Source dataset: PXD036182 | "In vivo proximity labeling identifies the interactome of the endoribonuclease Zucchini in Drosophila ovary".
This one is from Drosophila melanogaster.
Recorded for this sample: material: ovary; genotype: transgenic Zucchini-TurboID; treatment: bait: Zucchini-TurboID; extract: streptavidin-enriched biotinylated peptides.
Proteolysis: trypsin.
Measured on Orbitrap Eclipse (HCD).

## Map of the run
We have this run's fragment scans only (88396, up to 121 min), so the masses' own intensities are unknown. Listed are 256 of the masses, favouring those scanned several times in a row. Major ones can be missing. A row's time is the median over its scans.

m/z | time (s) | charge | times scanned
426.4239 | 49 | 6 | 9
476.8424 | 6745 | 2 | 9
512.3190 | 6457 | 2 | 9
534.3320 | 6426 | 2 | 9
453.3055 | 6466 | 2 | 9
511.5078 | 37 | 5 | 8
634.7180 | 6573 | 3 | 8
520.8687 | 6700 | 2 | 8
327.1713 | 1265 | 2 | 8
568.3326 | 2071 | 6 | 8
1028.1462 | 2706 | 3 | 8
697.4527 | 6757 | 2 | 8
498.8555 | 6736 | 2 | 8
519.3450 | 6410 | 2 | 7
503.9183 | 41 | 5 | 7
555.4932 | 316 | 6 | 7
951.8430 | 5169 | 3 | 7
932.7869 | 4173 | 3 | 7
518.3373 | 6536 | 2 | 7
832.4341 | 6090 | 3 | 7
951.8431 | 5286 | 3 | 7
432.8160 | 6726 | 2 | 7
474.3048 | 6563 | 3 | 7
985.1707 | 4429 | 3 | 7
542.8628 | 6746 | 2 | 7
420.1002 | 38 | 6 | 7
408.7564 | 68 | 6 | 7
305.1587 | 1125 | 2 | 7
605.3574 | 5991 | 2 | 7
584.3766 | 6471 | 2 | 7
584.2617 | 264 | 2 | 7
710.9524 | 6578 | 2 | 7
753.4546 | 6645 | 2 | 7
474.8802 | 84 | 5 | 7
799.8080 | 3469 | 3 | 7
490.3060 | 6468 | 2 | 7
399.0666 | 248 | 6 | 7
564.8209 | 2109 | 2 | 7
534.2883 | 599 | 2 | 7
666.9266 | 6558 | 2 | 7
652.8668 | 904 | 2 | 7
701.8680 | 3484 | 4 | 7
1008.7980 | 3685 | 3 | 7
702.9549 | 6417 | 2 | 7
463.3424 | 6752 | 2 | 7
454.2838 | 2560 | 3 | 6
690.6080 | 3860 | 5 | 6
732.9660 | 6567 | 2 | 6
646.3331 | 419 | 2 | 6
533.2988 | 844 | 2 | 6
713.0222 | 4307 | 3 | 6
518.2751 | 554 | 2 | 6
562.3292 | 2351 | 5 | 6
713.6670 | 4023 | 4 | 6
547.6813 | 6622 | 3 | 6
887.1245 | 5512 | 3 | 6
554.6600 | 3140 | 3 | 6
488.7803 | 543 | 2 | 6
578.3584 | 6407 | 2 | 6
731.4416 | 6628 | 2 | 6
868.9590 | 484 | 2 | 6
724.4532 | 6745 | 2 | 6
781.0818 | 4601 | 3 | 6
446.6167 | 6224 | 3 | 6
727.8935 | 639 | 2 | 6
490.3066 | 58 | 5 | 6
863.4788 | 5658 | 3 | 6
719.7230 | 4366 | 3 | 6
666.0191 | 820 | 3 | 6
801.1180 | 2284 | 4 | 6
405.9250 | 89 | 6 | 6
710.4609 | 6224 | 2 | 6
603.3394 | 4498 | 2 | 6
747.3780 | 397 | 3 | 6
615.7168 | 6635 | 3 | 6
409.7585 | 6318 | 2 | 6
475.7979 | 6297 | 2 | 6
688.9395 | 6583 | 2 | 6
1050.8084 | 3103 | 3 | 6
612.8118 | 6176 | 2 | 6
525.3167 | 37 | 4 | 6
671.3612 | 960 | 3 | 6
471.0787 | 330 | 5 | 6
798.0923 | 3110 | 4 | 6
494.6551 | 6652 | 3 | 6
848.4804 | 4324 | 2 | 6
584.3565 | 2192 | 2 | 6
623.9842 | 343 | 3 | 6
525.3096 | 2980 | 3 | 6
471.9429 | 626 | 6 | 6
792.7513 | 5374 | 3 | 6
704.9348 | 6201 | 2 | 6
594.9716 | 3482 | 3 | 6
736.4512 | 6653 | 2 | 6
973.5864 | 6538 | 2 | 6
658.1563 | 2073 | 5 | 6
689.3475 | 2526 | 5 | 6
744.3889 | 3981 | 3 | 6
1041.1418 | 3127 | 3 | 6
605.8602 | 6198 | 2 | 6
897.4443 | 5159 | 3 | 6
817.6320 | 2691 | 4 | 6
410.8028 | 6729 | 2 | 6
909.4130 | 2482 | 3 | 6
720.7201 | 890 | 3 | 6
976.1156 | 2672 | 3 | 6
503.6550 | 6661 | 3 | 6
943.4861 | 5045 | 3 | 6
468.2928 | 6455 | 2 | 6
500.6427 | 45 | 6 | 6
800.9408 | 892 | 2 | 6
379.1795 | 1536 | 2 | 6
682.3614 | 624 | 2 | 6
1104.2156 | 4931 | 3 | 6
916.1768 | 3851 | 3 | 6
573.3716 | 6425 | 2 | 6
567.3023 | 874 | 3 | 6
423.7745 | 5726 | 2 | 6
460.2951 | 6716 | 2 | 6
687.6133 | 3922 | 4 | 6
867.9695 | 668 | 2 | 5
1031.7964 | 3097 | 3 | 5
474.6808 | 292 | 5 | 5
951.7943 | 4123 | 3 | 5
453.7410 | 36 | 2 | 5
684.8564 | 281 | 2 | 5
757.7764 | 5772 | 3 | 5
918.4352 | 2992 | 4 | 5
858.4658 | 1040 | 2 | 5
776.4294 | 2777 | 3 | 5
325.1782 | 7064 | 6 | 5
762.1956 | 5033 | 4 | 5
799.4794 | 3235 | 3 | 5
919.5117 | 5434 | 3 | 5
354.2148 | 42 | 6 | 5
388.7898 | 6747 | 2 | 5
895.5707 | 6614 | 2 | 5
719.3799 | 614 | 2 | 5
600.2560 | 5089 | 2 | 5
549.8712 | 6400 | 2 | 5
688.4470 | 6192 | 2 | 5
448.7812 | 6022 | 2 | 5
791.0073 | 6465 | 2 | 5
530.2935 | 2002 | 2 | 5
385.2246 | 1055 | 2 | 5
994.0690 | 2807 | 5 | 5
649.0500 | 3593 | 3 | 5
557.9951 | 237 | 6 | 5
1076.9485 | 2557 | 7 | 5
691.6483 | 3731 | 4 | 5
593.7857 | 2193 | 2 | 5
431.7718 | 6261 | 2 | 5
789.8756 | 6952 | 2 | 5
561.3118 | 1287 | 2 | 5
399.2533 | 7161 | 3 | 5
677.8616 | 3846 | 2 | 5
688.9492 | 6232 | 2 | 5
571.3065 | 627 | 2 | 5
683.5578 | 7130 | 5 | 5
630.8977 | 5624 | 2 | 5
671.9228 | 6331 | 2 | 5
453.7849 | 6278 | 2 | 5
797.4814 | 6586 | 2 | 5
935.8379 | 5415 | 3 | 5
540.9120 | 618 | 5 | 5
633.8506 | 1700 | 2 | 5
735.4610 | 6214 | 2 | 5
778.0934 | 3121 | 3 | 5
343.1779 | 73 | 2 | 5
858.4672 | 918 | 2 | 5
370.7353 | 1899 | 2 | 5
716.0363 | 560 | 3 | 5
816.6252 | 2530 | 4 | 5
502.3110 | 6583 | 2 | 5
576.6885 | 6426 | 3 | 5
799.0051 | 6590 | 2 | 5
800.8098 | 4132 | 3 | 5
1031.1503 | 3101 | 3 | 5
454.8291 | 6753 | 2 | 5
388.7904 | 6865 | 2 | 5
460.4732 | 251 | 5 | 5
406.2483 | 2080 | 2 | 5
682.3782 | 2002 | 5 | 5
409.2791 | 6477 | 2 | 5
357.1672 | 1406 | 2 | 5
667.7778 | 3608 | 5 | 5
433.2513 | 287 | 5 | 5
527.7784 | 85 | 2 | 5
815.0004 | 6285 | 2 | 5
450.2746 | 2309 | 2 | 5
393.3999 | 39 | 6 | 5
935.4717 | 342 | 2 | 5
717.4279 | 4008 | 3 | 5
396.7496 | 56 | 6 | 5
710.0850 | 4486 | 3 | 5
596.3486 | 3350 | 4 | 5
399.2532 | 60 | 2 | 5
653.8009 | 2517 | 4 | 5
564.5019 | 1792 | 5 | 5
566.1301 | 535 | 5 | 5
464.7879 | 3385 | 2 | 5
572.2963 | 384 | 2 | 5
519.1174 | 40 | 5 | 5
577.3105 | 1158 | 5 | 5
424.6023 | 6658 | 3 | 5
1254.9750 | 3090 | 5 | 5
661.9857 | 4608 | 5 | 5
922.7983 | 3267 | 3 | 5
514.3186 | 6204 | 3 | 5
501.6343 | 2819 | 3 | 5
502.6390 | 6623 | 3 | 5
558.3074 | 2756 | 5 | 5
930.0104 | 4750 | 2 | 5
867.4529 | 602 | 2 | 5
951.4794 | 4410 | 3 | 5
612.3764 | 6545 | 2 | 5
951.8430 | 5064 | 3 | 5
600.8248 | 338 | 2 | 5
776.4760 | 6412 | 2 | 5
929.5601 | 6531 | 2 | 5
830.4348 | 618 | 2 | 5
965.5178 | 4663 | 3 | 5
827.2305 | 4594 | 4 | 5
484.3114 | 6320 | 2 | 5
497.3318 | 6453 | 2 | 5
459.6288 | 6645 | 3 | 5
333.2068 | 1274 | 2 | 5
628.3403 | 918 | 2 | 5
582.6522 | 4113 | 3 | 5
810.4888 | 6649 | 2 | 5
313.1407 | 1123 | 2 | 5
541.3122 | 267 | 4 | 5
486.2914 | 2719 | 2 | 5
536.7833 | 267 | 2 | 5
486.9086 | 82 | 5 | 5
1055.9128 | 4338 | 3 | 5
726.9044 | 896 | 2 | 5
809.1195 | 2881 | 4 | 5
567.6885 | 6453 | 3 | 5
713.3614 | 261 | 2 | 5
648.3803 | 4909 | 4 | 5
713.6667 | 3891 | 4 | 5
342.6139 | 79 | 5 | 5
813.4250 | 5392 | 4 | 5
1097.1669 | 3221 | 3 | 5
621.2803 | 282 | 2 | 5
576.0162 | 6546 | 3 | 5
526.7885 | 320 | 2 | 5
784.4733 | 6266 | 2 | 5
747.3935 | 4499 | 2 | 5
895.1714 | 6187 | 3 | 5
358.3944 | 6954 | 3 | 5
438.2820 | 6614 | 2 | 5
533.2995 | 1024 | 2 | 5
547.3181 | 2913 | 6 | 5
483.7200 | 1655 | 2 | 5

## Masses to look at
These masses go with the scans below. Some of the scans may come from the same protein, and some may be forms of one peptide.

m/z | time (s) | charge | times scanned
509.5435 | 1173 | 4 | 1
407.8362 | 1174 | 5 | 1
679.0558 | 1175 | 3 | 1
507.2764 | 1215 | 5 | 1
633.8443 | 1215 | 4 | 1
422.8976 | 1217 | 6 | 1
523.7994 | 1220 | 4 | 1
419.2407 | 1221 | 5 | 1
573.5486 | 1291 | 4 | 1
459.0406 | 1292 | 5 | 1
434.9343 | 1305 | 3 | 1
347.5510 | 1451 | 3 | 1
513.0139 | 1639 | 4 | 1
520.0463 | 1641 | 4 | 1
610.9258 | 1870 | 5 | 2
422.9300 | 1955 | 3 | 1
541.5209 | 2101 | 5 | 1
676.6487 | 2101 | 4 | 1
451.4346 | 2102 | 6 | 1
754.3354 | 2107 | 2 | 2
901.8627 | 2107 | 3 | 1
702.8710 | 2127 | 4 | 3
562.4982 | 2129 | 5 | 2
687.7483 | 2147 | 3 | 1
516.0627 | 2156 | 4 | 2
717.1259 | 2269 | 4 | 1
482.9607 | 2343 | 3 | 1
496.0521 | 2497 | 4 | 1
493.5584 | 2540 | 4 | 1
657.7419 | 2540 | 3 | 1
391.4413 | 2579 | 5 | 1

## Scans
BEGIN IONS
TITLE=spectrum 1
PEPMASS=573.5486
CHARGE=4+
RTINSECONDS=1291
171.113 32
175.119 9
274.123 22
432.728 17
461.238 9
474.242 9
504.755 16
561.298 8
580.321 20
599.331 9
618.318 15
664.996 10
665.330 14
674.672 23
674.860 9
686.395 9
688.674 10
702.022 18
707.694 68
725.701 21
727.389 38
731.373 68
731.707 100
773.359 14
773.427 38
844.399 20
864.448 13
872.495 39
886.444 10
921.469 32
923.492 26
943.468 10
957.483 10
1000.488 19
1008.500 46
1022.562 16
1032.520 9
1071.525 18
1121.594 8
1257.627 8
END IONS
Candidate: VAVVRC[+57.0215]EELNLSGHFYRNK
P(correct): 0.99
Protein: Large ribosomal subunit protein uL13 (RpL13A, Q9VNE9)
Assigned peaks: {"y4": 580.32, "y5": 727.39, "y6": 864.45, "y6 2+": 432.73, "y7": 921.47, "y7 2+": 461.24, "y8": 1008.50, "y8 2+": 504.76, "y9": 1121.59, "y9 2+": 561.30, "y10 2+": 618.32, "y11 2+": 674.86, "y16 3+": 674.67, "y17 3+": 707.69, "y18 3+": 731.37, "b2": 171.11, "b8": 943.47, "y18 3+ M+1": 731.71}

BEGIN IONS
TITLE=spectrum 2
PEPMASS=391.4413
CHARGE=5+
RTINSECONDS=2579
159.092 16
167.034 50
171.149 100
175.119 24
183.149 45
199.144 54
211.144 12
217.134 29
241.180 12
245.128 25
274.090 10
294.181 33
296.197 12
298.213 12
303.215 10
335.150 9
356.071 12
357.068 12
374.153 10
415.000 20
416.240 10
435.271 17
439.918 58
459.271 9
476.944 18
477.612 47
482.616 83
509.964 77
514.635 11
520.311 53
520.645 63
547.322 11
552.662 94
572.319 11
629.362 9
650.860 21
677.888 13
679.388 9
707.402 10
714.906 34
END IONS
Candidate: VVVPIAMRVLTLRSDRK
P(correct): 0.35
Could also be: another sequence or form (0.65)
Protein: Large ribosomal subunit protein uL13 (RpL13A, Q9VNE9), if the peptide is right
Assigned peaks: {"y2": 303.22, "y12 3+": 482.62, "y13 3+": 520.31, "y14 3+": 552.66, "b2": 199.14, "b3": 298.21, "y11-NH3 2+": 679.39, "y12-NH3 2+": 714.91, "a2": 171.15, "int(VVP)": 296.20, "y13 3+ M+1": 520.65}

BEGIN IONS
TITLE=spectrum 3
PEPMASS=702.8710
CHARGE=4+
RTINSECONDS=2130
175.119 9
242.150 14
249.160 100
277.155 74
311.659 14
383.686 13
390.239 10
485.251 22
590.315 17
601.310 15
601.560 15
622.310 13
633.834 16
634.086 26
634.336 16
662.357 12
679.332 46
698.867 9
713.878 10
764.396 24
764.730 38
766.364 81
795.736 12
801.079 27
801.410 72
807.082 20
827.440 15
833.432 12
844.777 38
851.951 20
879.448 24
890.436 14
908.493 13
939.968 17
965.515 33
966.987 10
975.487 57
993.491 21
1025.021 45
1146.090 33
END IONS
Candidate: YLLQGGKVAVVRC[+57.0215]EELNLSGHFYR
P(correct): 0.99
Protein: Large ribosomal subunit protein uL13 (RpL13A, Q9VNE9)
Assigned peaks: {"y1": 175.12, "y3": 485.25, "y4": 622.31, "y4 2+": 311.66, "y5": 679.33, "y6": 766.36, "y6 2+": 383.69, "y7": 879.45, "y8": 993.49, "y14 2+": 890.44, "y15 2+": 939.97, "y16 2+": 975.49, "y17 2+": 1025.02, "y20 2+": 1146.09, "y20 3+": 764.40, "y21 3+": 807.08, "y22 3+": 844.78, "y22 4+": 633.83, "b2": 277.16, "b3": 390.24, "b15 2+": 851.95, "b16 2+": 908.49, "b17 2+": 965.52, "a2": 249.16, "int(LQ)": 242.15, "y22 4+ M+1": 634.09, "y22 4+ M+2": 634.34, "y20 3+ M+1": 764.73}

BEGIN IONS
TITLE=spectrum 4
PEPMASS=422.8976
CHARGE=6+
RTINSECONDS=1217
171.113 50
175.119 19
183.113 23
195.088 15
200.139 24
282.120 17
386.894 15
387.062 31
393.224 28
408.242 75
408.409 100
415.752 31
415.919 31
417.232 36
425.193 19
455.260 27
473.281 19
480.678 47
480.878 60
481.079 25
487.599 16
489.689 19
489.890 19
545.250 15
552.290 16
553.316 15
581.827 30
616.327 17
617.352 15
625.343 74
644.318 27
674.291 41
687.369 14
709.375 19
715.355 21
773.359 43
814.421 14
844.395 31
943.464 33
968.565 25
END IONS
Relative to scan 1, the neutral mass is about 241.18 Da heavier. The peaks in common include that scan's b2 and b8. Moved by the same mass, divided by the ion's charge: scan 1's y5 to 968.57 (y7 here), y6 2+ to 553.32 (y8 2+ here), y7 2+ to 581.83 (y9 2+ here), y8 2+ to 625.34 (y10 2+ here).
Candidate: VAVVRC[+57.0215]EELNLSGHFYRNKIK
P(correct): 0.90
Protein: Large ribosomal subunit protein uL13 (RpL13A, Q9VNE9)
Assigned peaks: {"y7": 968.57, "y8 2+": 553.32, "y9 2+": 581.83, "y10 2+": 625.34, "y10 3+": 417.23, "b2": 171.11, "b7": 814.42, "b8": 943.46, "int(SGH)": 282.12, "int(VRC[+57.0215]E)": 545.25}

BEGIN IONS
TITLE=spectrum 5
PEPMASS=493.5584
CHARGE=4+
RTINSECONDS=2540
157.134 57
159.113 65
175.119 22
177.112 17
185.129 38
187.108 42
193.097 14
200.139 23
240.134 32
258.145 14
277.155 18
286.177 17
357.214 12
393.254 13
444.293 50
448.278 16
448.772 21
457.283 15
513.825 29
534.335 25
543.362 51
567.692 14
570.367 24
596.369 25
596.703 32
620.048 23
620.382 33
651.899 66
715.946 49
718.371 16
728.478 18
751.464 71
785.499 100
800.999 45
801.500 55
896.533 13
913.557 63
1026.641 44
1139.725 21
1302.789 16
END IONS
Candidate: LASVVAKYLLQGGKVAVVR
P(correct): 0.99
Protein: Large ribosomal subunit protein uL13 (RpL13A, Q9VNE9)
Assigned peaks: {"y1": 175.12, "y4": 444.29, "y5": 543.36, "y7": 728.48, "y8": 785.50, "y8 2+": 393.25, "y9": 913.56, "y9 2+": 457.28, "y10": 1026.64, "y10 2+": 513.83, "y11": 1139.73, "y11 2+": 570.37, "y12": 1302.79, "y12 2+": 651.90, "y13 2+": 715.95, "y14 2+": 751.46, "y15 2+": 801.00, "y15 3+": 534.34, "y17 3+": 596.37, "y18 3+": 620.05, "b2": 185.13, "y9-NH3": 896.53, "y9-NH3 2+": 448.77, "a2": 157.13, "int(SV-CO)": 159.11, "int(SV)": 187.11, "int(AK)": 200.14, "int(ASV-H2O)": 240.13, "int(ASV)": 258.15, "int(YL)": 277.16, "int(SVV)": 286.18, "int(ASVV)": 357.21, "y17 3+ M+1": 596.70, "y18 3+ M+1": 620.38, "y15 2+ M+1": 801.50}

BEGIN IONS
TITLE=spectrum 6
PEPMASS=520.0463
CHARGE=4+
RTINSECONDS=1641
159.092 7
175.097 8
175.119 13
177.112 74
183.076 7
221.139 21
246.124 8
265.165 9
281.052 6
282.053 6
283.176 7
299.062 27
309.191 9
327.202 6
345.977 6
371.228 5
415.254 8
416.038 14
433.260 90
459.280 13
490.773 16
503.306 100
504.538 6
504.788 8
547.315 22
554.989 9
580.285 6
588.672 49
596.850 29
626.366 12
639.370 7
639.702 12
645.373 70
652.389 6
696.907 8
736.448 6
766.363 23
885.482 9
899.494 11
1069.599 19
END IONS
Candidate: [+42.0106]-TGLTNRTVVIDGRGHLLGR
P(correct): 0.99
Protein: Large ribosomal subunit protein uL13 (RpL13A, Q9VNE9)
Assigned peaks: {"y1": 175.12, "y6": 652.39, "y8 2+": 433.26, "y9 2+": 490.77, "y10 2+": 547.32, "y11 2+": 596.85, "y13 2+": 696.91, "y15 3+": 554.99, "y16 3+": 588.67, "y17 3+": 626.37, "y18 3+": 645.37, "b8": 885.48, "b2-H2O": 183.08}

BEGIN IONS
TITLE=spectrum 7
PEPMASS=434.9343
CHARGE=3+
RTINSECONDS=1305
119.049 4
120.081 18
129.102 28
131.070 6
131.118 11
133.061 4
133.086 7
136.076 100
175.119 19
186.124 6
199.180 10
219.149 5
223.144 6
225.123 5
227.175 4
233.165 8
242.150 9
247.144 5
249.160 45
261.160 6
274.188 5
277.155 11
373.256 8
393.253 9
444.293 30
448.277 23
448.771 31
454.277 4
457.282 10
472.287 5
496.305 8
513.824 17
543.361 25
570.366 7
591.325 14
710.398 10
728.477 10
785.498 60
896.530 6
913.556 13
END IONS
Against scan 5, the neutral mass is about 668.42 Da lighter. The peaks in common include that scan's y5, y7, y8, y8 2+, y9, y9 2+, y10 2+ and y11 2+.
Candidate: YLLQGGKVAVVR
P(correct): 0.99
Protein: Large ribosomal subunit protein uL13 (RpL13A, Q9VNE9)
Assigned peaks: {"y1": 175.12, "y2": 274.19, "y3": 373.26, "y4": 444.29, "y5": 543.36, "y7": 728.48, "y8": 785.50, "y8 2+": 393.25, "y9": 913.56, "y9 2+": 457.28, "y10 2+": 513.82, "y11 2+": 570.37, "b2": 277.16, "y9-NH3": 896.53, "y9-NH3 2+": 448.77, "a2": 249.16, "int(GK)": 186.12, "int(LL-CO)": 199.18, "int(LL)": 227.18, "int(LQ)": 242.15, "imm(Y)": 136.08}

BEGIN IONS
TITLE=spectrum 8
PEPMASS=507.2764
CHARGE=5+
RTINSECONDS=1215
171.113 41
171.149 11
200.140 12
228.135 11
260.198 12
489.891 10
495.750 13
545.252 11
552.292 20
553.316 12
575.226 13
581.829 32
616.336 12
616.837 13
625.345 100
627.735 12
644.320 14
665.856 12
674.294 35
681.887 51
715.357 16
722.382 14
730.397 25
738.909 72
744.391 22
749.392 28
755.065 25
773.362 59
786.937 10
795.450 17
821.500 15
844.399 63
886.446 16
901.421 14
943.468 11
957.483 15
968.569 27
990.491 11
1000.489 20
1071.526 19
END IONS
Same neutral mass as scan 4, at another charge and at about the same time. Recurring here: that scan's b2, b8, y7, y8 2+, y9 2+ and y10 2+.
Candidate: VAVVRC[+57.0215]EELNLSGHFYRNKIK
P(correct): 0.99
Protein: Large ribosomal subunit protein uL13 (RpL13A, Q9VNE9)
Assigned peaks: {"y2": 260.20, "y6": 821.50, "y7": 968.57, "y8 2+": 553.32, "y9 2+": 581.83, "y10 2+": 625.35, "y11 2+": 681.89, "y12 2+": 738.91, "y13 2+": 795.45, "y18 3+": 755.07, "b2": 171.11, "b8": 943.47, "y10-H2O 2+": 616.34, "y10-NH3 2+": 616.84, "y12-NH3 2+": 730.40, "y13-NH3 2+": 786.94, "int(LN-CO)": 200.14, "int(LN)": 228.14, "int(VRC[+57.0215]E)": 545.25, "int(RC[+57.0215]EE)": 575.23}

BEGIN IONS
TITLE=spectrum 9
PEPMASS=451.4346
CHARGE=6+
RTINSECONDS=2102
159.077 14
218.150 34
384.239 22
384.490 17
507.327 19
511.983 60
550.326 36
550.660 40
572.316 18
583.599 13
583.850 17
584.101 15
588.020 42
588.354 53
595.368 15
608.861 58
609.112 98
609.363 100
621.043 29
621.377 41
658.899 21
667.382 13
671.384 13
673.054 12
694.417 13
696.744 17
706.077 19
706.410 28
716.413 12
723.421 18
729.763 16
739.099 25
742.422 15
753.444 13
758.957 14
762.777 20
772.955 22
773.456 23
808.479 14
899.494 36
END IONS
Candidate: TGLTNRTVVIDGRGHLLGRLASVVAK
P(correct): 0.90
Protein: Large ribosomal subunit protein uL13 (RpL13A, Q9VNE9)
Assigned peaks: {"y2": 218.15, "y10 2+": 507.33, "y15 3+": 511.98, "y16 3+": 550.33, "y17 3+": 588.02, "y18 3+": 621.04, "b2": 159.08, "b19 3+": 673.05, "y15-NH3 2+": 758.96, "y16 3+ M+1": 550.66, "y17 3+ M+1": 588.35, "y18 3+ M+1": 621.38}

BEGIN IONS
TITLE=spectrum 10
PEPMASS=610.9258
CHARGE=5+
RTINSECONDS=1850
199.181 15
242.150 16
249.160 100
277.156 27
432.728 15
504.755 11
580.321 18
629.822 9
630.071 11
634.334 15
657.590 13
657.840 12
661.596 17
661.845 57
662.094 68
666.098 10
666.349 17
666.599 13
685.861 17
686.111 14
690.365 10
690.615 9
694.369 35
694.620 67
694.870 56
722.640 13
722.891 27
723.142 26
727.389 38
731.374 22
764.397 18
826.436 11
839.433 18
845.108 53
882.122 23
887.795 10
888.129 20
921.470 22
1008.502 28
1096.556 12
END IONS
Relative to scan 3, this peptide measures about 242.14 Da heavier. The peaks in common include that scan's b2. Moved by the same mass, divided by the ion's charge: that scan's y3 to 727.39 (y5 here), y4 2+ to 432.73 (y6 2+ here), y5 to 921.47 (y7 here), y6 to 1008.50 (y8 here), y6 2+ to 504.76 (y8 2+ here).
Candidate: YLLQGGKVAVVRC[+57.0215]EELNLSGHFYRNK
P(correct): 0.90
Protein: Large ribosomal subunit protein uL13 (RpL13A, Q9VNE9)
Assigned peaks: {"y4": 580.32, "y5": 727.39, "y6 2+": 432.73, "y7": 921.47, "y8": 1008.50, "y8 2+": 504.76, "y18 2+": 1096.56, "y18 3+": 731.37, "y19 3+": 764.40, "y22 3+": 845.11, "y23 3+": 887.80, "b2": 277.16, "y11-NH3 2+": 666.35, "a2": 249.16, "y23 3+ M+1": 888.13}

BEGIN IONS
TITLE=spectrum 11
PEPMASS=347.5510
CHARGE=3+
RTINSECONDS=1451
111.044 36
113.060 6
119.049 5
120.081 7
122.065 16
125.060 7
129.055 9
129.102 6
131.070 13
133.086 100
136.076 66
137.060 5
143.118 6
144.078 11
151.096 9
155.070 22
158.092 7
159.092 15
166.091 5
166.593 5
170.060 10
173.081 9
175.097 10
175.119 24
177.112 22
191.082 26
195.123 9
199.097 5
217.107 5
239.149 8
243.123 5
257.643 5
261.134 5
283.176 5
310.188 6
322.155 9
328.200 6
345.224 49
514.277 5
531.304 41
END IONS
Candidate: RVVVPIAMR
P(correct): 0.60
Could also be: another sequence or form (0.40)
Protein: Large ribosomal subunit protein uL13 (RpL13A, Q9VNE9), if the peptide is right
Assigned peaks: {"y1": 175.12, "y1-NH3": 158.09, "b2-NH3": 239.15, "b2-NH3 2+": 120.08}

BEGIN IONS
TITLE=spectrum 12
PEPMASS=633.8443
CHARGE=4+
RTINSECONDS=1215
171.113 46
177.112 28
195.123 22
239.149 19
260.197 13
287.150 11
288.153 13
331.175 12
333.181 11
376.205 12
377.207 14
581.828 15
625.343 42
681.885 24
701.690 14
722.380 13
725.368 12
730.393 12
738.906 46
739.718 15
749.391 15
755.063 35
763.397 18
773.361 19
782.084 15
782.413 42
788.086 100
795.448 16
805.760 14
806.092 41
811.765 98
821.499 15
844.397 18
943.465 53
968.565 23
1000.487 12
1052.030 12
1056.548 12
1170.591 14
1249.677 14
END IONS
Same neutral mass as scan 8, in a different charge state and at about the same time. Shared peaks include scan 8's y6, y7, y9 2+, y10 2+, y11 2+, y12 2+, y13 2+ and y18 3+.
Candidate: VAVVRC[+57.0215]EELNLSGHFYRNKIK
P(correct): 0.99
Protein: Large ribosomal subunit protein uL13 (RpL13A, Q9VNE9)
Assigned peaks: {"y2": 260.20, "y6": 821.50, "y7": 968.57, "y9 2+": 581.83, "y10": 1249.68, "y10 2+": 625.34, "y11 2+": 681.89, "y12 2+": 738.91, "y13 2+": 795.45, "y18 3+": 755.06, "y19 3+": 788.09, "y20 3+": 811.77, "b2": 171.11, "b8": 943.47, "b9": 1056.55, "b10": 1170.59, "y12-NH3 2+": 730.39}

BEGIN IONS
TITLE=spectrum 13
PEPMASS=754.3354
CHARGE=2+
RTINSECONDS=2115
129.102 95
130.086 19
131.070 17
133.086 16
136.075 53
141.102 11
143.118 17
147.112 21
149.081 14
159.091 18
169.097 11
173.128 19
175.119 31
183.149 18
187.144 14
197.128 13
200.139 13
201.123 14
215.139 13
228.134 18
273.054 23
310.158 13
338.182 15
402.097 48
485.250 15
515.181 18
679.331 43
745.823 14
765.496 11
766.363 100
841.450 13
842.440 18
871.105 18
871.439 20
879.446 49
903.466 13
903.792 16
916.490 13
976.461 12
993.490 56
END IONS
Relative to scan 3, this peptide measures about 1300.80 Da lighter. The peaks in common include that scan's y1, y3, y5, y6, y7 and y8.
Candidate: C[+39.9949]EELNLSGHFYR
P(correct): 0.75
Could also be: another sequence or form (0.25)
Protein: Large ribosomal subunit protein uL13 (RpL13A, Q9VNE9), if the peptide is right
Assigned peaks: {"y1": 175.12, "y2": 338.18, "y3": 485.25, "y5": 679.33, "y6": 766.36, "y7": 879.45, "y8": 993.49, "b2": 273.05, "b3": 402.10, "b4": 515.18, "y8-NH3": 976.46, "prec-NH3 2+": 745.82, "int(LS-CO)": 173.13, "int(LN-CO)": 200.14, "int(LS)": 201.12, "int(LN)": 228.13, "imm(Y)": 136.08}

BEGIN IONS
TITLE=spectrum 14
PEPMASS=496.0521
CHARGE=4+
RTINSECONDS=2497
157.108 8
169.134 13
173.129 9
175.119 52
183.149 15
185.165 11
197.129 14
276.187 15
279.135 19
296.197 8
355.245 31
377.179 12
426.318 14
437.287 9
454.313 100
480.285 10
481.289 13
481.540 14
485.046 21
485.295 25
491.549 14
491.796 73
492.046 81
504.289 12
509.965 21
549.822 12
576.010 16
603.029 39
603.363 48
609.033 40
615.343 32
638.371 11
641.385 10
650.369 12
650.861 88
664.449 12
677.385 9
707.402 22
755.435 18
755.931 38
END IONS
Candidate: RVVVPIAMRVLTLRSDR
P(correct): 0.99
Protein: Large ribosomal subunit protein uL13 (RpL13A, Q9VNE9)
Assigned peaks: {"y1": 175.12, "y3": 377.18, "y8 2+": 480.29, "y13 3+": 509.97, "y15 3+": 576.01, "y16 3+": 609.03, "b3": 355.25, "b4": 454.31, "b5 2+": 276.19, "b6": 664.45, "b16 3+": 603.03, "y1-H2O": 157.11, "y9-NH3 2+": 549.82, "y10-NH3 2+": 615.34, "y11-H2O 2+": 650.37, "y11-NH3 2+": 650.86, "y12-NH3 2+": 707.40, "y13-H2O 2+": 755.44, "y13-NH3 2+": 755.93, "b4-NH3": 437.29, "a4": 426.32, "prec-H2O 4+": 491.55, "prec-NH3 4+": 491.80, "int(VP-CO)": 169.13, "int(VP)": 197.13, "int(VVP)": 296.20, "prec-NH3 4+ M+1": 492.05, "b16 3+ M+1": 603.36}

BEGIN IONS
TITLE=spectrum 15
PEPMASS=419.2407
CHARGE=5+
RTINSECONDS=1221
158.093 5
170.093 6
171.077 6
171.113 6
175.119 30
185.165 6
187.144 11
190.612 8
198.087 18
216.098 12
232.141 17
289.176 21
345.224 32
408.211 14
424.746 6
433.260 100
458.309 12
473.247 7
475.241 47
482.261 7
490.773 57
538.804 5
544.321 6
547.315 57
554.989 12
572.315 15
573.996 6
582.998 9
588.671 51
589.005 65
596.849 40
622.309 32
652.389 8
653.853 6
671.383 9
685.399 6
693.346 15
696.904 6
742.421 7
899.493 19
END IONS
Compared with scan 6, this peptide measures about 15.01 Da heavier. The peaks in common include that scan's y6, y8 2+, y9 2+, y10 2+, y11 2+, y13 2+, y15 3+ and y16 3+.
Candidate: [+57.0215]-TGLTNRTVVIDGRGHLLGR
P(correct): 0.75
Could also be: another sequence or form (0.25)
Protein: Large ribosomal subunit protein uL13 (RpL13A, Q9VNE9), if the peptide is right
Assigned peaks: {"y1": 175.12, "y2": 232.14, "y3": 345.22, "y4": 458.31, "y6": 652.39, "y8 2+": 433.26, "y8 3+": 289.18, "y9 2+": 490.77, "y10 2+": 547.32, "y11 2+": 596.85, "y13 2+": 696.90, "y15 3+": 554.99, "y16 3+": 588.67, "b2": 216.10, "y1-NH3": 158.09, "y8-NH3 2+": 424.75, "y9-NH3 2+": 482.26, "y10-NH3 2+": 538.80, "b2-H2O": 198.09, "int(GL)": 171.11, "int(GRGH)": 408.21, "int(TNRT)": 473.25, "y16 3+ M+1": 589.01}

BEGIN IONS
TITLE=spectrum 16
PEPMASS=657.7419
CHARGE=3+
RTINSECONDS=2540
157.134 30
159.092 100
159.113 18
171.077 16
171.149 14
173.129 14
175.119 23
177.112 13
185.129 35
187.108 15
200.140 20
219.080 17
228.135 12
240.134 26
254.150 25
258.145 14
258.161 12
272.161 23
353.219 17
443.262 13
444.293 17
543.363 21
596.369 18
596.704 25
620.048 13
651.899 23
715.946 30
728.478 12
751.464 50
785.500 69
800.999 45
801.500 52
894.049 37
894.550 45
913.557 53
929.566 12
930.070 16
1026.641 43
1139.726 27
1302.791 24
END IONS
Same neutral mass as scan 5, in a different charge state and at about the same time. Recurring here: scan 5's y11, y12, y12 2+, y13 2+, y14 2+, y15 2+, y17 3+ and y18 3+.
Candidate: LASVVAKYLLQGGKVAVVR
P(correct): 0.99
Protein: Large ribosomal subunit protein uL13 (RpL13A, Q9VNE9)
Assigned peaks: {"y1": 175.12, "y4": 444.29, "y5": 543.36, "y7": 728.48, "y8": 785.50, "y9": 913.56, "y10": 1026.64, "y11": 1139.73, "y12": 1302.79, "y12 2+": 651.90, "y13 2+": 715.95, "y14 2+": 751.46, "y15 2+": 801.00, "y17 2+": 894.05, "y17 3+": 596.37, "y18 2+": 929.57, "y18 3+": 620.05, "b2": 185.13, "b3": 272.16, "b3-H2O": 254.15, "b4-H2O": 353.22, "a2": 157.13, "int(SV-CO)": 159.11, "int(SV)": 187.11, "int(AK)": 200.14, "int(ASV-H2O)": 240.13, "int(ASV)": 258.15, "y17 3+ M+1": 596.70, "y15 2+ M+1": 801.50, "y17 2+ M+1": 894.55, "y18 2+ M+1": 930.07}

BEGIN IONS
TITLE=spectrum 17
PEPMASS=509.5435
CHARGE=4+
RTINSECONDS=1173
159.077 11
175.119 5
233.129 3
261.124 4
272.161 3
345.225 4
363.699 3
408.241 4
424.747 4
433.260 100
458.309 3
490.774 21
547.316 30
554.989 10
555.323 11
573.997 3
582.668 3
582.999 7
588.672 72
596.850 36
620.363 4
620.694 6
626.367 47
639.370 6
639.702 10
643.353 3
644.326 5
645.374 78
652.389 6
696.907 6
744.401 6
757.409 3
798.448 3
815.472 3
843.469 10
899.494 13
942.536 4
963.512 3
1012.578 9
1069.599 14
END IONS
Against scan 6, this peptide measures about 42.01 Da lighter. Shared peaks include that scan's y9 2+, y10 2+, y11 2+, y13 2+, y15 3+, y16 3+, y17 3+ and y18 3+. Moved by the same mass: that scan's b8 to 843.47.
Candidate: TGLTNRTVVIDGRGHLLGR
P(correct): 0.99
Protein: Large ribosomal subunit protein uL13 (RpL13A, Q9VNE9)
Assigned peaks: {"y1": 175.12, "y3": 345.23, "y4": 458.31, "y6": 652.39, "y8 2+": 433.26, "y9 2+": 490.77, "y10 2+": 547.32, "y11 2+": 596.85, "y13 2+": 696.91, "y15 3+": 554.99, "y16 3+": 588.67, "y17 3+": 626.37, "y18 3+": 645.37, "b2": 159.08, "b3": 272.16, "b6": 643.35, "b7": 744.40, "b8": 843.47, "b9": 942.54, "y8-NH3 2+": 424.75, "y9-NH3": 963.51, "b7-H2O 2+": 363.70, "a8": 815.47, "y15 3+ M+1": 555.32}

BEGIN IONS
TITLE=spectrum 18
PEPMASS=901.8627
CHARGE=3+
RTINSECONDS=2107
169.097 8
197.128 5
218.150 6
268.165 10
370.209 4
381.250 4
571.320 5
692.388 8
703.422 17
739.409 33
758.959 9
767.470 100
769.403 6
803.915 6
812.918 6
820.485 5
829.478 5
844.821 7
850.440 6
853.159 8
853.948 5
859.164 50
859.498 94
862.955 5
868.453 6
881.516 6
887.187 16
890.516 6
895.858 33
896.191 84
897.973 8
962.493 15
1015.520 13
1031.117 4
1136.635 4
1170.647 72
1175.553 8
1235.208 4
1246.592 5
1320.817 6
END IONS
Compared with scan 17, the neutral mass is about 668.42 Da heavier. Shifted by that mass, divided by the ion's charge: that scan's y6 to 1320.82 (y13 here), y8 2+ to 767.47 (y15 2+ here), y13 2+ to 1031.12 (y20 2+ here).
Candidate: TGLTNRTVVIDGRGHLLGRLASVVAK
P(correct): 0.60
Could also be: another sequence or form (0.40)
Protein: Large ribosomal subunit protein uL13 (RpL13A, Q9VNE9), if the peptide is right
Assigned peaks: {"y2": 218.15, "y13": 1320.82, "y15 2+": 767.47, "y20 2+": 1031.12, "b11": 1170.65, "b13 2+": 692.39, "y15-NH3 2+": 758.96, "b24-NH3 2+": 1235.21, "prec-H2O 3+": 895.86, "prec-NH3 3+": 896.19}

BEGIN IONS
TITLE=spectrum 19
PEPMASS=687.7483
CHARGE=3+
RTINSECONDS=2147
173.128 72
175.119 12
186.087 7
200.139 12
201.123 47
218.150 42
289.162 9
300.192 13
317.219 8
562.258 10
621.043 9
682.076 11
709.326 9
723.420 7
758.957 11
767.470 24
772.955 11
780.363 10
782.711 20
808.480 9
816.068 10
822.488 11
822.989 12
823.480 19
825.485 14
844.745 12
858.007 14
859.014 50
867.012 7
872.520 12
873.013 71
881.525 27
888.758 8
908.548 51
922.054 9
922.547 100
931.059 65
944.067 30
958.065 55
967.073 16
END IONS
Candidate: TVVIDGRGHLLGRLASVVAK
P(correct): 0.90
Protein: Large ribosomal subunit protein uL13 (RpL13A, Q9VNE9)
Assigned peaks: {"y2": 218.15, "y3": 317.22, "y15 2+": 767.47, "y17 2+": 881.53, "y18 2+": 931.06, "y18 3+": 621.04, "b2": 201.12, "b3": 300.19, "b16 2+": 823.48, "b17 2+": 873.01, "b18 2+": 922.55, "b19 2+": 958.07, "y2-H2O": 200.14, "y15-NH3 2+": 758.96, "y17-H2O 2+": 872.52, "y18-H2O 2+": 922.05, "b7-H2O": 723.42, "a2": 173.13, "prec-NH3 3+": 682.08}

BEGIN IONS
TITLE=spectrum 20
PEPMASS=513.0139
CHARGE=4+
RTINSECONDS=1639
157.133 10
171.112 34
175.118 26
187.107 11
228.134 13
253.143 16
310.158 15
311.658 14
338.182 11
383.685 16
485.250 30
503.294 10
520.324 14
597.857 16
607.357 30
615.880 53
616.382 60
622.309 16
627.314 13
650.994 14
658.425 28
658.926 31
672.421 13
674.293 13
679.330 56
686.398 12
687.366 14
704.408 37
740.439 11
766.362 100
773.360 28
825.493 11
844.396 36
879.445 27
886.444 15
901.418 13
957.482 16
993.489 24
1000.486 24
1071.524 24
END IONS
Against scan 1, the neutral mass is about 242.14 Da lighter. Shared peaks include that scan's b2. Shifted by that mass, divided by the ion's charge: scan 1's y4 to 338.18 (y2 here), y5 to 485.25 (y3 here), y6 to 622.31 (y4 here), y6 2+ to 311.66 (y4 2+ here), y7 to 679.33 (y5 here).
Candidate: VAVVRC[+57.0215]EELNLSGHFYR
P(correct): 0.99
Protein: Large ribosomal subunit protein uL13 (RpL13A, Q9VNE9)
Assigned peaks: {"y1": 175.12, "y2": 338.18, "y3": 485.25, "y4": 622.31, "y4 2+": 311.66, "y5": 679.33, "y6": 766.36, "y6 2+": 383.69, "y7": 879.45, "y8": 993.49, "b2": 171.11}

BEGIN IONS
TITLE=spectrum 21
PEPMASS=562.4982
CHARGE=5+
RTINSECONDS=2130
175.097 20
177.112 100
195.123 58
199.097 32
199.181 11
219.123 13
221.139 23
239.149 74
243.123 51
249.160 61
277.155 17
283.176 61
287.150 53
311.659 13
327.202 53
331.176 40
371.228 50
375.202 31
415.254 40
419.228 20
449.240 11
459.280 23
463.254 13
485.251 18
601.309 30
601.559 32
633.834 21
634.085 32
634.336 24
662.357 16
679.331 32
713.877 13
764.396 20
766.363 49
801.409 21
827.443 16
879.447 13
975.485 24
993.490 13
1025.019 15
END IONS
Same neutral mass as scan 3, at another charge and at about the same time. The peaks in common include that scan's y4 2+, y5, y6, y7, y8, y16 2+, y17 2+ and y20 3+.
Candidate: YLLQGGKVAVVRC[+57.0215]EELNLSGHFYR
P(correct): 0.90
Protein: Large ribosomal subunit protein uL13 (RpL13A, Q9VNE9)
Assigned peaks: {"y3": 485.25, "y4 2+": 311.66, "y5": 679.33, "y6": 766.36, "y7": 879.45, "y8": 993.49, "y16 2+": 975.49, "y17 2+": 1025.02, "y20 3+": 764.40, "b2": 277.16, "a2": 249.16}

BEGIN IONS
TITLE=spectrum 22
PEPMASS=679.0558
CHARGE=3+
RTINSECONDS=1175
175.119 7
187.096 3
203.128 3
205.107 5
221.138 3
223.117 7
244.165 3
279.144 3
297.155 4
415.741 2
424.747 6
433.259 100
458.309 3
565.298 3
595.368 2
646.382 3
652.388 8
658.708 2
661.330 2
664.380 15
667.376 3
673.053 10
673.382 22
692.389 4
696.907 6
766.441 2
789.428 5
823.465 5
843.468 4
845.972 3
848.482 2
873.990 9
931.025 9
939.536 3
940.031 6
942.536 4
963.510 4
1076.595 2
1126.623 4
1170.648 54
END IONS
The same neutral mass as scan 17, in a different charge state and at about the same time. Recurring here: that scan's b8, b9, y1, y4, y6, y8 2+ and y13 2+.
Candidate: TGLTNRTVVIDGRGHLLGR
P(correct): 0.99
Protein: Large ribosomal subunit protein uL13 (RpL13A, Q9VNE9)
Assigned peaks: {"y1": 175.12, "y4": 458.31, "y5": 595.37, "y6": 652.39, "y8 2+": 433.26, "y12 2+": 646.38, "y13 2+": 696.91, "b8": 843.47, "b9": 942.54, "b11": 1170.65, "b13 2+": 692.39, "b15 2+": 789.43, "b16 2+": 845.97, "b18 2+": 931.03, "y8-NH3": 848.48, "y8-NH3 2+": 424.75, "y9-NH3": 963.51, "y10-NH3": 1076.60, "y14-NH3 2+": 766.44, "y15-NH3 2+": 823.47, "y16-NH3 2+": 873.99, "a3": 244.17, "prec-H2O 3+": 673.05, "prec-NH3 3+": 673.38}

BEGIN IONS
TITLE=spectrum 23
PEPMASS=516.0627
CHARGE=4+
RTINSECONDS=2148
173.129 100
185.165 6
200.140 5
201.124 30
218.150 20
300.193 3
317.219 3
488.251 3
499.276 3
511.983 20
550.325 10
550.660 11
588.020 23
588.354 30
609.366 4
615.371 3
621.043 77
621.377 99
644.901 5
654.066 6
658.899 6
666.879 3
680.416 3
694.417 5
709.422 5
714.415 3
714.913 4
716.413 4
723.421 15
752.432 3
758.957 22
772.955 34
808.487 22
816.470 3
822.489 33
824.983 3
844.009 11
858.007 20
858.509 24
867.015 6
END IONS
Same neutral mass as scan 19, at another charge and at about the same time. Shared peaks include scan 19's b2, b3, y2, y3 and y18 3+.
Candidate: TVVIDGRGHLLGRLASVVAK
P(correct): 0.90
Protein: Large ribosomal subunit protein uL13 (RpL13A, Q9VNE9)
Assigned peaks: {"y2": 218.15, "y3": 317.22, "y15 3+": 511.98, "y16 2+": 824.98, "y16 3+": 550.33, "y17 3+": 588.02, "y18 3+": 621.04, "y19 3+": 654.07, "b2": 201.12, "b3": 300.19, "b18 3+": 615.37, "y2-H2O": 200.14, "y15-NH3 2+": 758.96, "y16-NH3 2+": 816.47, "b7-H2O": 723.42, "a2": 173.13, "y16 3+ M+1": 550.66, "y17 3+ M+1": 588.35, "y18 3+ M+1": 621.38}

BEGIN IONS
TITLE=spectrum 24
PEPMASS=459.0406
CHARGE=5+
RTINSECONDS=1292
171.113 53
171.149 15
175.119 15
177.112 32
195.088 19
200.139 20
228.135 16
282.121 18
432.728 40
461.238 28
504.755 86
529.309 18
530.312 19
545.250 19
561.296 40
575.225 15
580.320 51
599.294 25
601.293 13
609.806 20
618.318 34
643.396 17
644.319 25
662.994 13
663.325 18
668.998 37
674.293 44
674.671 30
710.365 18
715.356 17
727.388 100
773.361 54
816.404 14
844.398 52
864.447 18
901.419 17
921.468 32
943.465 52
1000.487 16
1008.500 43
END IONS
The same neutral mass as scan 1, at another charge and at about the same time. Recurring here: scan 1's y6 2+, y7, y7 2+, y8, y8 2+, y9 2+, y10 2+ and y16 3+.
Candidate: VAVVRC[+57.0215]EELNLSGHFYRNK
P(correct): 0.99
Protein: Large ribosomal subunit protein uL13 (RpL13A, Q9VNE9)
Assigned peaks: {"y4": 580.32, "y5": 727.39, "y6": 864.45, "y6 2+": 432.73, "y7": 921.47, "y7 2+": 461.24, "y8": 1008.50, "y8 2+": 504.76, "y9 2+": 561.30, "y10 2+": 618.32, "y16 3+": 674.67, "b2": 171.11, "b8": 943.47, "y5-NH3": 710.37, "y10-NH3 2+": 609.81, "int(GH)": 195.09, "int(LN-CO)": 200.14, "int(LN)": 228.14, "int(SGH)": 282.12, "int(VRC[+57.0215]E)": 545.25, "int(RC[+57.0215]EE)": 575.23}

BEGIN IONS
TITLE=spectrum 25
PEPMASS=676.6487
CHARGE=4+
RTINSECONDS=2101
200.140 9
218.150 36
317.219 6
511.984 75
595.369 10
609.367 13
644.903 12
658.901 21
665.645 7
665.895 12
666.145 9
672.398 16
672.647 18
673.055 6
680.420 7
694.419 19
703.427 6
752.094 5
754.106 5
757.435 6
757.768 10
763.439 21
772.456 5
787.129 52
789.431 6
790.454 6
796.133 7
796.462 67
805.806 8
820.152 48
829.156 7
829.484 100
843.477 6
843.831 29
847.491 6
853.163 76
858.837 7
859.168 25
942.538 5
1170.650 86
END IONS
The same neutral mass as scan 9, in a different charge state and at about the same time. Shared peaks include scan 9's b19 3+, y2 and y15 3+.
Candidate: TGLTNRTVVIDGRGHLLGRLASVVAK
P(correct): 0.90
Protein: Large ribosomal subunit protein uL13 (RpL13A, Q9VNE9)
Assigned peaks: {"y2": 218.15, "y3": 317.22, "y15 3+": 511.98, "b8": 843.48, "b9": 942.54, "b11": 1170.65, "b15 2+": 789.43, "b19 3+": 673.06, "b22 3+": 763.44, "b23 3+": 796.46, "b24 3+": 829.48, "b25 3+": 853.16, "y2-H2O": 200.14, "prec-NH3 4+": 672.40, "prec-NH3 4+ M+1": 672.65}

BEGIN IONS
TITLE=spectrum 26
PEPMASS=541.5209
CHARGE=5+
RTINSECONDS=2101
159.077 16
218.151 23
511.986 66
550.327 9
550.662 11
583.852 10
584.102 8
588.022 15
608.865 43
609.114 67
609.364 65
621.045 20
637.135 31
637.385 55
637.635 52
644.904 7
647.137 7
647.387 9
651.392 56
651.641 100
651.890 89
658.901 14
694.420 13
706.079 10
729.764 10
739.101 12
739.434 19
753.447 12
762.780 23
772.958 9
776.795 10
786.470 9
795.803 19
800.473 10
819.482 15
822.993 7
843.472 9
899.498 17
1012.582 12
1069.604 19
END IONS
The same neutral mass as scan 25, in a different charge state and at about the same time. Recurring here: scan 25's b8, y2 and y15 3+.
Candidate: TGLTNRTVVIDGRGHLLGRLASVVAK
P(correct): 0.60
Could also be: another sequence or form (0.40)
Protein: Large ribosomal subunit protein uL13 (RpL13A, Q9VNE9), if the peptide is right
Assigned peaks: {"y2": 218.15, "y15 3+": 511.99, "y16 3+": 550.33, "y17 3+": 588.02, "y18 3+": 621.05, "b2": 159.08, "b8": 843.47, "y16 3+ M+1": 550.66}

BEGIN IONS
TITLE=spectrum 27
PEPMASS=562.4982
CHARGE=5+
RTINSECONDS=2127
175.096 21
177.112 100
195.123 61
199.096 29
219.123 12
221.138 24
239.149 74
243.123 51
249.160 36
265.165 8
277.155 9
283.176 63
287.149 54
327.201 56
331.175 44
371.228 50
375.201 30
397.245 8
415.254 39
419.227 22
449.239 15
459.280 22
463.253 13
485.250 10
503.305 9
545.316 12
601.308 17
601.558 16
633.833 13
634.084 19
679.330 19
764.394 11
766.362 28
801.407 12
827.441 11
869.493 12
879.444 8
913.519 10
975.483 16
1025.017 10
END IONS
Same precursor as scan 21 and at about the same time. Shared peaks include scan 21's b2, y3, y5, y6, y7, y16 2+, y17 2+ and y20 3+.
Candidate: YLLQGGKVAVVRC[+57.0215]EELNLSGHFYR
P(correct): 0.90
Protein: Large ribosomal subunit protein uL13 (RpL13A, Q9VNE9)
Assigned peaks: {"y3": 485.25, "y5": 679.33, "y6": 766.36, "y7": 879.44, "y16 2+": 975.48, "y17 2+": 1025.02, "y20 3+": 764.39, "b2": 277.16, "b9-NH3": 913.52, "a2": 249.16}

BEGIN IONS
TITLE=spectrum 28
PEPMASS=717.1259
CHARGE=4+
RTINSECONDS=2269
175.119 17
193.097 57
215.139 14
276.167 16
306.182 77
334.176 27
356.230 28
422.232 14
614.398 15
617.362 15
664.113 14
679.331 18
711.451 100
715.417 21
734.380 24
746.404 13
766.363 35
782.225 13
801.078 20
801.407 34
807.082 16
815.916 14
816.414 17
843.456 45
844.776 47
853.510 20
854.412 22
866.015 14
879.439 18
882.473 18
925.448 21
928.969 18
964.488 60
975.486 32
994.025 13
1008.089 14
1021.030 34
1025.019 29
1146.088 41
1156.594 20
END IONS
Candidate: [+57.0215]-YLLQGGKVAVVRC[+57.0215]EELNLSGHFYR
P(correct): 0.30
Could also be: another sequence or form (0.70)
Protein: Large ribosomal subunit protein uL13 (RpL13A, Q9VNE9), if the peptide is right
Assigned peaks: {"y1": 175.12, "y5": 679.33, "y6": 766.36, "y7": 879.44, "y16 2+": 975.49, "y17 2+": 1025.02, "y20 2+": 1146.09, "y21 3+": 807.08, "y22 3+": 844.78, "y23 3+": 882.47, "b2": 334.18, "b17 2+": 994.03, "a1": 193.10, "a2": 306.18, "int(GKVA)": 356.23}

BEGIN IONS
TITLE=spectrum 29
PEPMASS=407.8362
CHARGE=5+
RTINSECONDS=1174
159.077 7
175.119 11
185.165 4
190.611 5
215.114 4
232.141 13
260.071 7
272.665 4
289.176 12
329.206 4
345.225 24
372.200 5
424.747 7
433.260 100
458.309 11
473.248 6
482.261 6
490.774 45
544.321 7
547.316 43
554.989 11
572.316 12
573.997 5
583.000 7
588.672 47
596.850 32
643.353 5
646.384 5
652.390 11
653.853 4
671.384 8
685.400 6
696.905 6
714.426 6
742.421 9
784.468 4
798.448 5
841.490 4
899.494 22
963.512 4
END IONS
The same neutral mass as scan 17, at another charge and at about the same time. Shared peaks include scan 17's y6, y8 2+, y9 2+, y10 2+, y11 2+, y13 2+, y15 3+ and y16 3+.
Candidate: TGLTNRTVVIDGRGHLLGR
P(correct): 0.99
Protein: Large ribosomal subunit protein uL13 (RpL13A, Q9VNE9)
Assigned peaks: {"y1": 175.12, "y2": 232.14, "y3": 345.23, "y4": 458.31, "y6": 652.39, "y8 2+": 433.26, "y8 3+": 289.18, "y9 2+": 490.77, "y10 2+": 547.32, "y11 2+": 596.85, "y12 2+": 646.38, "y13 2+": 696.91, "y15 3+": 554.99, "y16 3+": 588.67, "b2": 159.08, "b6": 643.35, "y2-NH3": 215.11, "y8-NH3 2+": 424.75, "y9-NH3": 963.51, "y9-NH3 2+": 482.26, "int(TNR)": 372.20, "int(TNRT)": 473.25}

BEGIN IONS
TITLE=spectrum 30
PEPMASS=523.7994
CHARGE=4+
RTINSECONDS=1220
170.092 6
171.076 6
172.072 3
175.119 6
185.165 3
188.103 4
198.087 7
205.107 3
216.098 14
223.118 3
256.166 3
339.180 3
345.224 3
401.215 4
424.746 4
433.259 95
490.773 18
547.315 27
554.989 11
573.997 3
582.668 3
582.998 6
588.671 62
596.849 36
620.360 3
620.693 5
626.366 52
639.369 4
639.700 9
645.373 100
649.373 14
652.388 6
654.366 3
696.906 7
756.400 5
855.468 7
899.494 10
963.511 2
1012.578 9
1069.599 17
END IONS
Against scan 22, this peptide measures about 57.02 Da heavier. Shared peaks include that scan's y1, y6, y8 2+ and y13 2+.
Candidate: [+57.0215]-TGLTNRTVVIDGRGHLLGR
P(correct): 0.85
Could also be: another sequence or form (0.15)
Protein: Large ribosomal subunit protein uL13 (RpL13A, Q9VNE9)
Assigned peaks: {"y1": 175.12, "y3": 345.22, "y6": 652.39, "y8 2+": 433.26, "y9 2+": 490.77, "y10 2+": 547.32, "y11 2+": 596.85, "y13 2+": 696.91, "y15 3+": 554.99, "y16 3+": 588.67, "y17 3+": 626.37, "y18 3+": 645.37, "b2": 216.10, "b7 2+": 401.22, "y8-NH3 2+": 424.75, "y9-NH3": 963.51, "b2-H2O": 198.09, "a2": 188.10}

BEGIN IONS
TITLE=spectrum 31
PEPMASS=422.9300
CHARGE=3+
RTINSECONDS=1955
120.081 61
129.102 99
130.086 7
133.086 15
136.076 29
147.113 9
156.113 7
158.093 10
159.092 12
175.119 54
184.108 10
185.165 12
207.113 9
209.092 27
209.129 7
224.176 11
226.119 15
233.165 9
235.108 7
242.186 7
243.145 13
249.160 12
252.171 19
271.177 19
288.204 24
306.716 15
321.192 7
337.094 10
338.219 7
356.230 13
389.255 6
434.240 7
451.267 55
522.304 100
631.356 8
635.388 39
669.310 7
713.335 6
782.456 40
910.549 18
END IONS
Candidate: NKIKFLAYLR with an M+1 precursor
P(correct): 0.99
Protein: Large ribosomal subunit protein uL13 (RpL13A, Q9VNE9)
Assigned peaks: {"y1": 175.12, "y2": 288.20, "y3": 451.27, "y4": 522.30, "y5": 635.39, "y6": 782.46, "y7": 910.55, "b2": 243.15, "b3": 356.23, "y1-NH3": 158.09, "y2-NH3": 271.18, "y3-NH3": 434.24, "b2-NH3": 226.12, "b3-H2O": 338.22, "int(AY-CO)": 207.11, "int(AY)": 235.11, "int(KI)": 242.19, "int(IKF)": 389.26, "imm(F)": 120.08, "imm(Y)": 136.08}

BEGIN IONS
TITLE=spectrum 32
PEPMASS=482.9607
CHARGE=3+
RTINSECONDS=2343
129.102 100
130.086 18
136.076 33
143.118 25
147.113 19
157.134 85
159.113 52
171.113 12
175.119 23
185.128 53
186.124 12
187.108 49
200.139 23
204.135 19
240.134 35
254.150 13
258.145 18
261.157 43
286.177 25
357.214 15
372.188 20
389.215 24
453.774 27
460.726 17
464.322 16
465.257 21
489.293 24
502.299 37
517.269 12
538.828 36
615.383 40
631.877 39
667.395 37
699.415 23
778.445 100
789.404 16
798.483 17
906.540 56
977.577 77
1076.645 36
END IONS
Relative to scan 16, this peptide measures about 524.34 Da lighter. Shared peaks include that scan's b2. Moved by the same mass: scan 16's y7 to 204.14 (y2 here), y8 to 261.16 (y3 here), y9 to 389.22 (y4 here), y10 to 502.30 (y5 here), y11 to 615.38 (y6 here).
Candidate: LASVVAKYLLQGGK
P(correct): 0.99
Protein: Large ribosomal subunit protein uL13 (RpL13A, Q9VNE9)
Assigned peaks: {"y1": 147.11, "y2": 204.14, "y3": 261.16, "y4": 389.22, "y5": 502.30, "y6": 615.38, "y7": 778.45, "y8": 906.54, "y8 2+": 453.77, "y9": 977.58, "y9 2+": 489.29, "y10": 1076.65, "y10 2+": 538.83, "y12 2+": 631.88, "y13 2+": 667.40, "b2": 185.13, "y1-H2O": 129.10, "y1-NH3": 130.09, "y2-H2O": 186.12, "y2-NH3": 187.11, "y4-NH3": 372.19, "b3-H2O": 254.15, "a2": 157.13, "int(VA-CO)": 143.12, "int(VA)": 171.11, "int(AK)": 200.14, "int(ASV-H2O)": 240.13, "int(ASV)": 258.15, "int(SVV)": 286.18, "int(ASVV)": 357.21, "imm(Y)": 136.08}

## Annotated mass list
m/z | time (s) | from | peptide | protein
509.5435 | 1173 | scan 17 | TGLTNRTVVIDGRGHLLGR | RpL13A
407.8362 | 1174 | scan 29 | TGLTNRTVVIDGRGHLLGR | RpL13A
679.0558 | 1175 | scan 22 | TGLTNRTVVIDGRGHLLGR | RpL13A
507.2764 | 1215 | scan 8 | VAVVRC[+57.0215]EELNLSGHFYRNKIK | RpL13A
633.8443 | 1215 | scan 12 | VAVVRC[+57.0215]EELNLSGHFYRNKIK | RpL13A
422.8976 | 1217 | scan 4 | VAVVRC[+57.0215]EELNLSGHFYRNKIK | RpL13A
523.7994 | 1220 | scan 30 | [+57.0215]-TGLTNRTVVIDGRGHLLGR | RpL13A
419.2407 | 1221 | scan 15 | [+57.0215]-TGLTNRTVVIDGRGHLLGR (uncertain) | RpL13A, if the peptide is right
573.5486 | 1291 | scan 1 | VAVVRC[+57.0215]EELNLSGHFYRNK | RpL13A
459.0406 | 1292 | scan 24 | VAVVRC[+57.0215]EELNLSGHFYRNK | RpL13A
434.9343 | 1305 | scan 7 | YLLQGGKVAVVR | RpL13A
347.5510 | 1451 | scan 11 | RVVVPIAMR (uncertain) | RpL13A, if the peptide is right
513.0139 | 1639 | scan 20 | VAVVRC[+57.0215]EELNLSGHFYR | RpL13A
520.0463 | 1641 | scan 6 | [+42.0106]-TGLTNRTVVIDGRGHLLGR | RpL13A
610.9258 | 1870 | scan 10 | YLLQGGKVAVVRC[+57.0215]EELNLSGHFYRNK | RpL13A
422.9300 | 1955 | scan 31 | NKIKFLAYLR with an M+1 precursor | RpL13A
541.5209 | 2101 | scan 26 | TGLTNRTVVIDGRGHLLGRLASVVAK (uncertain) | RpL13A, if the peptide is right
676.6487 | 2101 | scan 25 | TGLTNRTVVIDGRGHLLGRLASVVAK | RpL13A
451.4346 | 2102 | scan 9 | TGLTNRTVVIDGRGHLLGRLASVVAK | RpL13A
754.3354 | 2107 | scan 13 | C[+39.9949]EELNLSGHFYR (uncertain) | RpL13A, if the peptide is right
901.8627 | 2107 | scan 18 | TGLTNRTVVIDGRGHLLGRLASVVAK (uncertain) | RpL13A, if the peptide is right
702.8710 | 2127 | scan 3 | YLLQGGKVAVVRC[+57.0215]EELNLSGHFYR | RpL13A
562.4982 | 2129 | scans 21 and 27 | YLLQGGKVAVVRC[+57.0215]EELNLSGHFYR | RpL13A
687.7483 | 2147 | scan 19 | TVVIDGRGHLLGRLASVVAK | RpL13A
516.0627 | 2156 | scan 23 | TVVIDGRGHLLGRLASVVAK | RpL13A
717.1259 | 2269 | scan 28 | [+57.0215]-YLLQGGKVAVVRC[+57.0215]EELNLSGHFYR (only a guess) | RpL13A, if the peptide is right
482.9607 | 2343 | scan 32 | LASVVAKYLLQGGK | RpL13A
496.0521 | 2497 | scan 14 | RVVVPIAMRVLTLRSDR | RpL13A
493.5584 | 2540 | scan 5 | LASVVAKYLLQGGKVAVVR | RpL13A
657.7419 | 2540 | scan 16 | LASVVAKYLLQGGKVAVVR | RpL13A
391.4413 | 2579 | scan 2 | VVVPIAMRVLTLRSDRK (only a guess) | RpL13A, if the peptide is right

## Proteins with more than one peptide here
- Scans 1, 3, 4, 5, 6, 7, 8, 9, 10, 12, 14, 16, 17, 19, 20, 21, 22, 23, 24, 25, 27, 29, 30, 31 and 32: 13 peptides of Large ribosomal subunit protein uL13 (RpL13A, Q9VNE9). These scans cover residues 2-61 and 119-135 of its 205 residues. Scans 2, 11, 13, 15, 18, 26 and 28 may belong here too.